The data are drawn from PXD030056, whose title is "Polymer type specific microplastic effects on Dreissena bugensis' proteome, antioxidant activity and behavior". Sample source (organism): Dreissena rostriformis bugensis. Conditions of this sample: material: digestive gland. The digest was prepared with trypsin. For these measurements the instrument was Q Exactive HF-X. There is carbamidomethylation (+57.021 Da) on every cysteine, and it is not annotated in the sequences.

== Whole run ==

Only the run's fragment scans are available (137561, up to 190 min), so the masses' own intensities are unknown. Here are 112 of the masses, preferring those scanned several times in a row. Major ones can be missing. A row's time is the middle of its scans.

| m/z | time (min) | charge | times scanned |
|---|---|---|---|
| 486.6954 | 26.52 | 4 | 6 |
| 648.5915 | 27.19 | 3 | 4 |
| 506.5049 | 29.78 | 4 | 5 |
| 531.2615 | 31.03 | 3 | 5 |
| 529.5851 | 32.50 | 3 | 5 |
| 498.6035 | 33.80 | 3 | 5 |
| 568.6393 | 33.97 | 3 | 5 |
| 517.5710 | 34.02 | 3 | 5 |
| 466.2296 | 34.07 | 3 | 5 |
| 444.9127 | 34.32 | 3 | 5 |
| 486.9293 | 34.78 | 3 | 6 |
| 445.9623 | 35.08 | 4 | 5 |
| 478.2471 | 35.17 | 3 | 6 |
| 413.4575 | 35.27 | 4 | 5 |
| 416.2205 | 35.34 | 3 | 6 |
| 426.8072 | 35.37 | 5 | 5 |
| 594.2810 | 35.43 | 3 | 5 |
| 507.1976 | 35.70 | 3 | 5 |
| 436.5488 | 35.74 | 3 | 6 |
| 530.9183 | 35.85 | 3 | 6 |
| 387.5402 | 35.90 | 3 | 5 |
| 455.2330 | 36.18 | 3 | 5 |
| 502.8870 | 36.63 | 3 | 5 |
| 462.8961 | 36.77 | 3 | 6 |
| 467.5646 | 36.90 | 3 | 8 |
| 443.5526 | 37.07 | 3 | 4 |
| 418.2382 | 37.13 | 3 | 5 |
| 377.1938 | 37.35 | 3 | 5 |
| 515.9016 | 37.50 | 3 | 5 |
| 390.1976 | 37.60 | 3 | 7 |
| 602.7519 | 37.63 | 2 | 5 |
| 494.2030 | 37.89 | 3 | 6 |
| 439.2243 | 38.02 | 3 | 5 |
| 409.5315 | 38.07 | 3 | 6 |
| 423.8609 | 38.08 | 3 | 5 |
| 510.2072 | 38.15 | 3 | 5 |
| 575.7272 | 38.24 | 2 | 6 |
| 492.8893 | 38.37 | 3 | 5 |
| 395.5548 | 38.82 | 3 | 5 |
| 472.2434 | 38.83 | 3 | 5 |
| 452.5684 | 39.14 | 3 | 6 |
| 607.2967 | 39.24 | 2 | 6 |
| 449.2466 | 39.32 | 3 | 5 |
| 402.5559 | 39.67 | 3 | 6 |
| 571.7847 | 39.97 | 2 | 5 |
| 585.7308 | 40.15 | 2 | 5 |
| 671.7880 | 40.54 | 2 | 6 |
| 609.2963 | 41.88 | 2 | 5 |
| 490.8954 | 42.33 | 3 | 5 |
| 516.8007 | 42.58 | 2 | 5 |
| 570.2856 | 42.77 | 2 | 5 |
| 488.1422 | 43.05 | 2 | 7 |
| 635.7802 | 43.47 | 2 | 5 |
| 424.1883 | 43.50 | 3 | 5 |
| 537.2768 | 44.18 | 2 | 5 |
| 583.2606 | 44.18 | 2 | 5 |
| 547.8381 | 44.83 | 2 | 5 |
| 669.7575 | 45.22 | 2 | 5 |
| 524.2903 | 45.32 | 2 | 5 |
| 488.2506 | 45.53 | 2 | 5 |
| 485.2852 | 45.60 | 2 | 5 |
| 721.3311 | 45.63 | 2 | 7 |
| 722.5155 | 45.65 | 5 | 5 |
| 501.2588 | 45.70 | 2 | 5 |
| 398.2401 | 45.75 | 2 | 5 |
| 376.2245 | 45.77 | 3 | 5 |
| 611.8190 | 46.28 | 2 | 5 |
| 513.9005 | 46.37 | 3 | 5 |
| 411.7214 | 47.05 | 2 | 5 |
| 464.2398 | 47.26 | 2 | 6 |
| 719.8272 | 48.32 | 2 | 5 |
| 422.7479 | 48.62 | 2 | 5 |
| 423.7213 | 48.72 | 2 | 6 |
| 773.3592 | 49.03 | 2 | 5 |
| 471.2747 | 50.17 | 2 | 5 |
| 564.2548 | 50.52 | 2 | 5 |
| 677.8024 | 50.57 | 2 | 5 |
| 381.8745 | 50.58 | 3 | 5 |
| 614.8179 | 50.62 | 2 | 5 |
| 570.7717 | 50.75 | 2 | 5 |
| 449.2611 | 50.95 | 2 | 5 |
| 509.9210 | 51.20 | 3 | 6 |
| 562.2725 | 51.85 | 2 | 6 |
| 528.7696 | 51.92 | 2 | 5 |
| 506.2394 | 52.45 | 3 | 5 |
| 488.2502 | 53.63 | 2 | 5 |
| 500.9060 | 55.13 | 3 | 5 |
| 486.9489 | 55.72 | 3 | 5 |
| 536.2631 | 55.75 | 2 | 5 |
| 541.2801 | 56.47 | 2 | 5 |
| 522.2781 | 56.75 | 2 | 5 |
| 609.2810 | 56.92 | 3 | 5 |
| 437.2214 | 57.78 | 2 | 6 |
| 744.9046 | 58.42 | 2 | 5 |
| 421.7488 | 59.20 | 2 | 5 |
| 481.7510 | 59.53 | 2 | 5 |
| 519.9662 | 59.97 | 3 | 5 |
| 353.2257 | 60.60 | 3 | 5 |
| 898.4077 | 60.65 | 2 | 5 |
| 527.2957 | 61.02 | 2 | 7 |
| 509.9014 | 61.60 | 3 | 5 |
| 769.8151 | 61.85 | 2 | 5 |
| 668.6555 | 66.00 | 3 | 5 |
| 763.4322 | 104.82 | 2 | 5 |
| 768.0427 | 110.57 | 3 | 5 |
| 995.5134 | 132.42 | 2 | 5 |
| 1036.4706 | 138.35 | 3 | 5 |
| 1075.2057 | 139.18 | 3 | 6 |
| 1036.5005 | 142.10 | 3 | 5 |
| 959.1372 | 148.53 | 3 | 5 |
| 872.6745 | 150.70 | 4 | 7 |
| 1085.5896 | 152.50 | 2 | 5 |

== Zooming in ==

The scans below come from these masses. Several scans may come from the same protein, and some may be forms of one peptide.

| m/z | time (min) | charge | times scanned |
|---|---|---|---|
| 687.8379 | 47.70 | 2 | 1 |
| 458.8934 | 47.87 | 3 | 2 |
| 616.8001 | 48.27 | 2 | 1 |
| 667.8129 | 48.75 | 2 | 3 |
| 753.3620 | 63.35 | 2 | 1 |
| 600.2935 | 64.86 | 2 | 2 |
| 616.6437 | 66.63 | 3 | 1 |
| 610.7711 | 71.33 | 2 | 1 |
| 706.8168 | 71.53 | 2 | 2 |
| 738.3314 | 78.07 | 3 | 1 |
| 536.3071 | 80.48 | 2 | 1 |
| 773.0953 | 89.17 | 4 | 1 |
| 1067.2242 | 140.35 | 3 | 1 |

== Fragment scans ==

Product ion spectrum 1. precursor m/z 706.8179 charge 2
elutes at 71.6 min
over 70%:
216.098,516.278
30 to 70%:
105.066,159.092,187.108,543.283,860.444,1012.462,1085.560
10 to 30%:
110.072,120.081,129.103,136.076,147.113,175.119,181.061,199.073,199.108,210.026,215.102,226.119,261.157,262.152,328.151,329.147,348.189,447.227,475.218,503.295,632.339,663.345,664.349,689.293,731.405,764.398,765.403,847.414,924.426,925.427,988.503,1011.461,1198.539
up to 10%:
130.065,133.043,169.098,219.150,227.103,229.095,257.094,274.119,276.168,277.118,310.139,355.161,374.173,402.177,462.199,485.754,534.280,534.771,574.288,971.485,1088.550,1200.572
Match: SQWSCTFPASGGK, 0.99
Source protein: F-actin-capping protein subunit alpha (DPMN_121042, A0A9D4GM09, Dreissena polymorpha)
Matched peaks: imm(F) = 120.081, y1-H2O = 129.103, imm(C(cam)) = 133.043, y1 = 147.113, imm(W) = 159.092, y2-NH3 = 187.108, b2-NH3 = 199.073, b2 = 216.098, y3 = 261.157, y4 = 348.189, b3 = 402.177, y6 = 516.278, y7 = 663.345, y8 = 764.398, y9 = 924.426, y10 = 1011.461

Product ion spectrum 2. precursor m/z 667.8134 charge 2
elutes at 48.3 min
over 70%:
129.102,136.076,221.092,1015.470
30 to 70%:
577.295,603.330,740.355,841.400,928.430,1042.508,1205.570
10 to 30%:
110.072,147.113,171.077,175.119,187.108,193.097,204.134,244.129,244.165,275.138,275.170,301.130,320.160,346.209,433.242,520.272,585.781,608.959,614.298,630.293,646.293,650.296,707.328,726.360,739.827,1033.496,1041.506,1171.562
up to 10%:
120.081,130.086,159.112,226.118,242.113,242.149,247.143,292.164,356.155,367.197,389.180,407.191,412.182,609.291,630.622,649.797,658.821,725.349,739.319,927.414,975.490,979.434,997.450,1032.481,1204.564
Match: YGVSSTYGSSAAGK, 0.99
Source protein: F-actin-capping protein subunit alpha (DPMN_121042, A0A9D4GM09, Dreissena polymorpha)
Matched peaks: y1-H2O = 129.102, y1-NH3 = 130.086, imm(Y) = 136.076, y1 = 147.113, y2-NH3 = 187.108, a2 = 193.097, y2 = 204.134, b2 = 221.092, GVS-H2O internal = 226.118, GVS internal = 244.129, y3 = 275.170, a3 = 292.164, b3 = 320.160, y4 = 346.209, b4-H2O = 389.180, b4 = 407.191, y5 = 433.242, y6 = 520.272, y7 = 577.295, y8 = 740.355, y9 = 841.400, y10 = 928.430, y11-H2O = 997.450, y11 = 1015.470, y13 = 1171.562

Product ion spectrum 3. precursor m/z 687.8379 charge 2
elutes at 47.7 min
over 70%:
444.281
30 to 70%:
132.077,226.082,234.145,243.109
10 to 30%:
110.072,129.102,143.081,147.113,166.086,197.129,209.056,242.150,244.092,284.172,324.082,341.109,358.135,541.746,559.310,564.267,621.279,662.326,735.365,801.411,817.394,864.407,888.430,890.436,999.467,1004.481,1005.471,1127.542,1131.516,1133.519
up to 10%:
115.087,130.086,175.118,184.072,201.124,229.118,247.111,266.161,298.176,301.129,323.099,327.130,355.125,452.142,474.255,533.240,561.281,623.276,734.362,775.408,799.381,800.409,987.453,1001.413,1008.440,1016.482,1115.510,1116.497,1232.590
Match: AAVENDLTNYHK, 0.99
Source protein: F-actin-capping protein subunit alpha (DPMN_121042, A0A9D4GM09, Dreissena polymorpha)
Matched peaks: imm(H) = 110.072, a2 = 115.087, y1-H2O = 129.102, y1-NH3 = 130.086, b2 = 143.081, y1 = 147.113, b3 = 242.150, y2-H2O = 266.161, y2 = 284.172, y4 = 561.281, y5 = 662.326, y6 = 775.408, y7 = 890.436, y8-NH3 = 987.453, y8 = 1004.481, y9-H2O = 1115.510, y9-NH3 = 1116.497, y9 = 1133.519, y10 = 1232.590
Apparently also in the isolation window: NQDQAEEDPLSK [z=2] - y2 = 234.145, b2 = 243.109, b3 = 358.135, y4 = 444.281, y5 = 559.310, y7 = 817.394, y8 = 888.430, y9 = 1016.482, y10 = 1131.516

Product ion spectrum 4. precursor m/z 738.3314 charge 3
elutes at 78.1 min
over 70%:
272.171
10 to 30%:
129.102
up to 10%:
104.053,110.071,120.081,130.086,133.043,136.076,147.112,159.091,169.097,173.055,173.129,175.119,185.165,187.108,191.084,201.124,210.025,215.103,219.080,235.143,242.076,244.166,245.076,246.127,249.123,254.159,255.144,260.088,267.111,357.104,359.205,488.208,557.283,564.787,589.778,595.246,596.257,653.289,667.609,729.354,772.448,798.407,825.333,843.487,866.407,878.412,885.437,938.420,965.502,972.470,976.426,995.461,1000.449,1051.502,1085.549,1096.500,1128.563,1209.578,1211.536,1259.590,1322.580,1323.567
Match: VDGSDEQCLITEHGDLGDPR, 0.90
Source protein: F-actin-capping protein subunit alpha (DPMN_121042, A0A9D4GM09, Dreissena polymorpha)
Matched peaks: imm(H) = 110.071, imm(C(cam)) = 133.043, DG internal = 173.055, y1 = 175.119, a2 = 187.108, b2 = 215.103, DGS-H2O internal = 242.076, DE internal = 245.076, y2-H2O = 254.159, y2-NH3 = 255.144, DGS internal = 260.088, EH internal = 267.111, y2 = 272.171, y7 = 729.354, y8 = 866.407, y9 = 995.461, y10 = 1096.500, y11 = 1209.578

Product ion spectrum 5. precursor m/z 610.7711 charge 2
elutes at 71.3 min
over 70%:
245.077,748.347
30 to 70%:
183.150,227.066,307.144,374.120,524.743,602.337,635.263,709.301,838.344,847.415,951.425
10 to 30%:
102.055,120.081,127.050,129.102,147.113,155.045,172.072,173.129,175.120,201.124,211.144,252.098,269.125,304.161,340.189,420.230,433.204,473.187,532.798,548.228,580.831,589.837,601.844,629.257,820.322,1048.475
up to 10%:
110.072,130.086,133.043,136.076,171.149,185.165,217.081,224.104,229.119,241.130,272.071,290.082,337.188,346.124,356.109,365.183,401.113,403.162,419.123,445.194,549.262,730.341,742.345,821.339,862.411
Match: [Acetyl]-SDEVISDEER, 0.90
Source protein: F-actin-capping protein subunit alpha (DPMN_121042, A0A9D4GM09, Dreissena polymorpha)
Matched peaks: a1 = 102.055, IS-CO internal = 173.129, y1 = 175.120, IS internal = 201.124, a2 = 217.081, b2-H2O = 227.066, EV internal = 229.119, b2 = 245.077, y2 = 304.161, a3 = 346.124, b3-H2O = 356.109, b3 = 374.120, y3 = 433.204, a4 = 445.194, b4 = 473.187, y4 = 548.228, y5 = 635.263, y6-H2O = 730.341, y6 = 748.347, y7 = 847.415

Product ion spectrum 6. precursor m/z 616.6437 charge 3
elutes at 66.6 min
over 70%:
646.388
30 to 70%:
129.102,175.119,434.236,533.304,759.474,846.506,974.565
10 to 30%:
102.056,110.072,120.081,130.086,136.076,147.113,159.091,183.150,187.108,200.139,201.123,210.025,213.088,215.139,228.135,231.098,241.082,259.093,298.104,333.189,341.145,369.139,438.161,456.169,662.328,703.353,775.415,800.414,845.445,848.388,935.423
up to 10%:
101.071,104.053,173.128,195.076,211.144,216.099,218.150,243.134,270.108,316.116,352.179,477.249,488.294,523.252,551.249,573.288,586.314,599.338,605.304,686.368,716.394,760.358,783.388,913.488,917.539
Match: DVKETINISNEQQMAK, 0.99
Source protein: F-actin-capping protein subunit alpha (DPMN_121042, A0A9D4GM09, Dreissena polymorpha)
Matched peaks: imm(Q) = 101.071, imm(E) = 102.056, imm(M) = 104.053, y1-H2O = 129.102, y1-NH3 = 130.086, y1 = 147.113, a2 = 187.108, y2-H2O = 200.139, y2-NH3 = 201.123, y2 = 218.150, y4 = 477.249, b5 = 573.288, y5 = 605.304, b6 = 686.368, b7-NH3 = 783.388, b7 = 800.414, y7 = 848.388, b8 = 913.488, y8 = 935.423
Apparently also in the isolation window: EEGASIIVTGTR [z=2] - y1 = 175.119, b2 = 259.093, b3 = 316.116, y3 = 333.189, y4 = 434.236, y5 = 533.304, y6 = 646.388, y7 = 759.474, y8 = 846.506, y9 = 917.539, y10 = 974.565

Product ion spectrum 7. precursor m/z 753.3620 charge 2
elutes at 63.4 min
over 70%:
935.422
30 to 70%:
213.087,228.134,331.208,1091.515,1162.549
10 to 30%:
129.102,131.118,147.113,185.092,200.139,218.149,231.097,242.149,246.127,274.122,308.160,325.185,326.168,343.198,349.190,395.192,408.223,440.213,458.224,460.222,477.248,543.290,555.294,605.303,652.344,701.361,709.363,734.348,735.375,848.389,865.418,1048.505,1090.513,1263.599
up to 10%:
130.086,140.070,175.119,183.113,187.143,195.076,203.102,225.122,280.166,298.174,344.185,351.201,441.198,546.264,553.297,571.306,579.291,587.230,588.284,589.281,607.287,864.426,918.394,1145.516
Compared with scan 6, the neutral mass is about 342.20 Da lighter. Shared peaks include that scan's y1, y2, y4, y5, y7 and y8. Moved by the same mass: that scan's b7 to 458.224 (b4 here).
Match: ETINISNEQQMAK, 0.90
Source protein: F-actin-capping protein subunit alpha (DPMN_121042, A0A9D4GM09, Dreissena polymorpha)
Matched peaks: y1-H2O = 129.102, y1-NH3 = 130.086, y1 = 147.113, y2-H2O = 200.139, a2 = 203.102, b2-H2O = 213.087, y2 = 218.149, IN internal = 228.134, b2 = 231.097, b3-H2O = 326.168, b3 = 344.185, y3 = 349.190, b4-H2O = 440.213, b4-NH3 = 441.198, b4 = 458.224, y4-NH3 = 460.222, y4 = 477.248, b5-H2O = 553.297, b5 = 571.306, y5-NH3 = 588.284, y5 = 605.303, y6 = 734.348, y7 = 848.389, y8-NH3 = 918.394, y8 = 935.422, y9 = 1048.505, y10-NH3 = 1145.516, y10 = 1162.549

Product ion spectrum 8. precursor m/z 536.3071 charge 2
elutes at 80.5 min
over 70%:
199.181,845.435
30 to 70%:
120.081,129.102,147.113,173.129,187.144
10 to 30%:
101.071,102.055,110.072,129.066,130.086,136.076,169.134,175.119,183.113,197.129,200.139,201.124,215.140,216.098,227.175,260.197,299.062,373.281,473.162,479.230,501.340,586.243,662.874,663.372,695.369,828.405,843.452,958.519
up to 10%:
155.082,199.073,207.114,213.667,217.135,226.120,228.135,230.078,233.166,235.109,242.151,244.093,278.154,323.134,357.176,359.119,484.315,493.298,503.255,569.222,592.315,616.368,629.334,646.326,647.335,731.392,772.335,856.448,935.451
Match: LLNDDQLLK, 0.99
Source protein: F-actin-capping protein subunit alpha (DPMN_121042, A0A9D4GM09, Dreissena polymorpha)
Matched peaks: imm(Q) = 101.071, y1-H2O = 129.102, y1-NH3 = 130.086, y1 = 147.113, a2 = 199.181, b2 = 227.175, y2 = 260.197, DQL internal = 357.176, DDQ internal = 359.119, y3 = 373.281, NDDQ internal = 473.162, y4-NH3 = 484.315, y4 = 501.340, y5 = 616.368, y6 = 731.392, y7-NH3 = 828.405, y7 = 845.435, y8 = 958.519

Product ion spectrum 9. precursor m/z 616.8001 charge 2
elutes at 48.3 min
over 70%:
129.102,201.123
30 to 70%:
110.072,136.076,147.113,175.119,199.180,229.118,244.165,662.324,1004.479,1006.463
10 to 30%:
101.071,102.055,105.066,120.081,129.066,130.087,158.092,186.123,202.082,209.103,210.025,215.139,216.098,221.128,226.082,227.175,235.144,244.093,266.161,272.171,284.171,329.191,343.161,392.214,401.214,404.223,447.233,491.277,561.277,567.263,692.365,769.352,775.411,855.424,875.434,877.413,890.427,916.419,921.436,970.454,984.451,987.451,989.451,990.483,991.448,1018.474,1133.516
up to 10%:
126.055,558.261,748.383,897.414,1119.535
Relative to scan 3, this peptide measures about 142.08 Da lighter. Shared peaks include that scan's y1, y2, y4, y5, y6, y7, y8 and y9.
Match: VENDLTNYHK, 0.99
Source protein: F-actin-capping protein subunit alpha (DPMN_121042, A0A9D4GM09, Dreissena polymorpha)
Matched peaks: imm(E) = 102.055, imm(H) = 110.072, y1-H2O = 129.102, y1-NH3 = 130.087, imm(Y) = 136.076, y1 = 147.113, a2 = 201.123, b2 = 229.118, y2-H2O = 266.161, y2 = 284.171, b3 = 343.161, y3 = 447.233, y9-H2O^2 = 558.261, y4 = 561.277, y9^2 = 567.263, y5 = 662.324, y6 = 775.411, y7 = 890.427, y8-NH3 = 987.451, y8 = 1004.479, y9 = 1133.516

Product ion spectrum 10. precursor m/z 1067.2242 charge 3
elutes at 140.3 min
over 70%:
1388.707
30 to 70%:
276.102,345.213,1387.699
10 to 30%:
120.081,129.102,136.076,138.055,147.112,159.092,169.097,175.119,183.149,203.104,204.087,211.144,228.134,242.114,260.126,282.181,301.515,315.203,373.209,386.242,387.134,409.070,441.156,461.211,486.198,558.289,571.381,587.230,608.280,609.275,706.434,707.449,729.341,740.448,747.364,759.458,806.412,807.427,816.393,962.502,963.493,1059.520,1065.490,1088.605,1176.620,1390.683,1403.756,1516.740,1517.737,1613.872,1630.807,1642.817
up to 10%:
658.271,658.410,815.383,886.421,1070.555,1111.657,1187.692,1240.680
Match: unidentified

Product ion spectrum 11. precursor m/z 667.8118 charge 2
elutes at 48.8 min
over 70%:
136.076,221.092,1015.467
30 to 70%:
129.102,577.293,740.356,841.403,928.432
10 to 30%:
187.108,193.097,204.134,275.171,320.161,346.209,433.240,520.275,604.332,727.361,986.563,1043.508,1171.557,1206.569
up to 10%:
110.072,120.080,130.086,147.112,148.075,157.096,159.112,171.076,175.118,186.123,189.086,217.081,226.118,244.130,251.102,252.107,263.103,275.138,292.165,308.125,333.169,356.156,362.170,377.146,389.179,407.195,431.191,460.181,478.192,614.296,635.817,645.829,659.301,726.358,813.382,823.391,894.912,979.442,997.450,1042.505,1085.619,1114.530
Same precursor as scan 2 and at about the same time. The peaks in common include that scan's y5, y6, y7, y8, y9, y10, y11 and y13.
Match: YGVSSTYGSSAAGK, 0.99
Source protein: F-actin-capping protein subunit alpha (DPMN_121042, A0A9D4GM09, Dreissena polymorpha)
Matched peaks: y1-H2O = 129.102, y1-NH3 = 130.086, imm(Y) = 136.076, y1 = 147.112, GV internal = 157.096, ST-H2O internal = 171.076, y2-H2O = 186.123, y2-NH3 = 187.108, ST internal = 189.086, a2 = 193.097, y2 = 204.134, b2 = 221.092, GVS-H2O internal = 226.118, GVS internal = 244.130, y3 = 275.171, a3 = 292.165, YGS internal = 308.125, b3 = 320.161, y4 = 346.209, y8-NH3^2 = 362.170, b4-H2O = 389.179, b4 = 407.195, y5 = 433.240, y6 = 520.275, y7 = 577.293, p-NH3^2 = 659.301, y8 = 740.356, y9-H2O = 823.391, y9 = 841.403, y10 = 928.432, y11-H2O = 997.450, y11 = 1015.467, y12 = 1114.530, y13 = 1171.557

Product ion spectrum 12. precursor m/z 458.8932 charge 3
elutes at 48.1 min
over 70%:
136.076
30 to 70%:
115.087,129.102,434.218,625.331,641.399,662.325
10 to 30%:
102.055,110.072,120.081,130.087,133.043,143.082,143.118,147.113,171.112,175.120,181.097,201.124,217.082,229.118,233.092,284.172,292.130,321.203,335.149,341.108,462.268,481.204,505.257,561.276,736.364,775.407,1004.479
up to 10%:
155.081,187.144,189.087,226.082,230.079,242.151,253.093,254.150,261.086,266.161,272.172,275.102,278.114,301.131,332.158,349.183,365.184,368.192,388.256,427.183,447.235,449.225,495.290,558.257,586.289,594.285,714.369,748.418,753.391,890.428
The same neutral mass as scan 3, in a different charge state and at about the same time. The peaks in common include that scan's b3, y1, y2, y4, y5, y6, y7 and y8.
Match: AAVENDLTNYHK, 0.99
Source protein: F-actin-capping protein subunit alpha (DPMN_121042, A0A9D4GM09, Dreissena polymorpha)
Matched peaks: imm(E) = 102.055, imm(H) = 110.072, a2 = 115.087, y1-H2O = 129.102, y1-NH3 = 130.087, imm(Y) = 136.076, b2 = 143.082, y1 = 147.113, b3 = 242.151, y2-H2O = 266.161, y2 = 284.172, y3 = 447.235, y9-H2O^2 = 558.257, y4 = 561.276, y5 = 662.325, y6 = 775.407, y7 = 890.428, y8 = 1004.479

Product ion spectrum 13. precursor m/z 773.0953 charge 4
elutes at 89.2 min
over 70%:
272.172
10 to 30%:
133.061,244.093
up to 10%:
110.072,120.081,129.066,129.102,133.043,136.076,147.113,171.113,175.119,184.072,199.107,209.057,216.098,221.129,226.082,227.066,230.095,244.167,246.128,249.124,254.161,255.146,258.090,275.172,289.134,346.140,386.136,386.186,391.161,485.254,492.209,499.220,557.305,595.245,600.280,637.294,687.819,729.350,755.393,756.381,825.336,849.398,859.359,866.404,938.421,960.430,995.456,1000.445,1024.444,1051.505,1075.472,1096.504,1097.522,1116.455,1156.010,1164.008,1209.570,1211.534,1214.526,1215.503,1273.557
Against scan 4, the neutral mass is about 876.38 Da heavier. Recurring here: that scan's y1, y2, y7, y8, y9 and y10.
Match: DQFTPCKVDGSDEQCLITEHGDLGDPR, 0.90
Source protein: F-actin-capping protein subunit alpha (DPMN_121042, A0A9D4GM09, Dreissena polymorpha)
Matched peaks: imm(H) = 110.072, imm(F) = 120.081, imm(C(cam)) = 133.043, LG internal = 171.113, y1 = 175.119, TP internal = 199.107, a2 = 216.098, FT-CO internal = 221.129, b2-H2O = 226.082, b2-NH3 = 227.066, PC-CO internal = 230.095, b2 = 244.093, FT internal = 249.124, y2-H2O = 254.161, y2-NH3 = 255.146, PC internal = 258.090, y2 = 272.172, CK internal = 289.134, PCK internal = 386.186, b3 = 391.161, PCKV internal = 485.254, b4 = 492.209, y5 = 557.305, PCKVD internal = 600.280, y7 = 729.350, y8 = 866.404, y9 = 995.456, y10 = 1096.504

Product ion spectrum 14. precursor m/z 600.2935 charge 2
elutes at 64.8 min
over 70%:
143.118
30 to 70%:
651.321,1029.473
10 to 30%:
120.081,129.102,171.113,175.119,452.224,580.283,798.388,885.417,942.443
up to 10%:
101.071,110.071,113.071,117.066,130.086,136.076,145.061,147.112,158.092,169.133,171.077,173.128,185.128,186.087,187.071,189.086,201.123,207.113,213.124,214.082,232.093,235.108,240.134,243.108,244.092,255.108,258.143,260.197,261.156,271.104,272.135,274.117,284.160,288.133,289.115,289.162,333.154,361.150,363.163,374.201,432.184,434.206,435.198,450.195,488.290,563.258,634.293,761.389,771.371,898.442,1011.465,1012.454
Match: GISGSFAQYNR, 0.99
Source protein: F-actin-capping protein subunit alpha (DPMN_121042, A0A9D4GM09, Dreissena polymorpha)
Matched peaks: imm(Q) = 101.071, SG-CO internal = 117.066, imm(F) = 120.081, imm(Y) = 136.076, a2 = 143.118, SG internal = 145.061, y1-NH3 = 158.092, b2 = 171.113, IS-CO internal = 173.128, y1 = 175.119, IS internal = 201.123, SF-CO internal = 207.113, SGS-H2O internal = 214.082, SGS internal = 232.093, SF internal = 235.108, b3-H2O = 240.134, b3 = 258.143, y2-NH3 = 272.135, y2 = 289.162, AQY internal = 363.163, y7-H2O^2 = 434.206, y3-NH3 = 435.198, y3 = 452.224, y4-NH3 = 563.258, y4 = 580.283, y5-NH3 = 634.293, y5 = 651.321, y6 = 798.388, y7 = 885.417, y8 = 942.443, y9-H2O = 1011.465, y9-NH3 = 1012.454, y9 = 1029.473

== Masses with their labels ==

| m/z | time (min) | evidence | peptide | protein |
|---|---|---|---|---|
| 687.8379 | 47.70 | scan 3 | AAVENDLTNYHK | F-actin-capping protein subunit alpha (A0A9D4GM09) |
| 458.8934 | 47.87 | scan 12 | AAVENDLTNYHK | F-actin-capping protein subunit alpha (A0A9D4GM09) |
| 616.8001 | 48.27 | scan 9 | VENDLTNYHK | F-actin-capping protein subunit alpha (A0A9D4GM09) |
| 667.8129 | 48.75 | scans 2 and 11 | YGVSSTYGSSAAGK | F-actin-capping protein subunit alpha (A0A9D4GM09) |
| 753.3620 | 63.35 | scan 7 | ETINISNEQQMAK | F-actin-capping protein subunit alpha (A0A9D4GM09) |
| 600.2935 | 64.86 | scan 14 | GISGSFAQYNR | F-actin-capping protein subunit alpha (A0A9D4GM09) |
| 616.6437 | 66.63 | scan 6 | DVKETINISNEQQMAK | F-actin-capping protein subunit alpha (A0A9D4GM09) |
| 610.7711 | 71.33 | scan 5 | [Acetyl]-SDEVISDEER | F-actin-capping protein subunit alpha (A0A9D4GM09) |
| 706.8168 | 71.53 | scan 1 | SQWSCTFPASGGK | F-actin-capping protein subunit alpha (A0A9D4GM09) |
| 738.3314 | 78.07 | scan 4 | VDGSDEQCLITEHGDLGDPR | F-actin-capping protein subunit alpha (A0A9D4GM09) |
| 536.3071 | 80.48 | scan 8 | LLNDDQLLK | F-actin-capping protein subunit alpha (A0A9D4GM09) |
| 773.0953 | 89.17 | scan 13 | DQFTPCKVDGSDEQCLITEHGDLGDPR | F-actin-capping protein subunit alpha (A0A9D4GM09) |
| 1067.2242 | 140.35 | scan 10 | unknown | - |

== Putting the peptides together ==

- Scans 1, 2, 3, 4, 5, 6, 7, 8, 9, 11, 12, 13 and 14: 11 peptides of F-actin-capping protein subunit alpha (DPMN_121042, A0A9D4GM09, Dreissena polymorpha). These scans cover residues 2-11, 37-83, 119-130, 135-148, 172-184 and 210-225 of its 288 residues.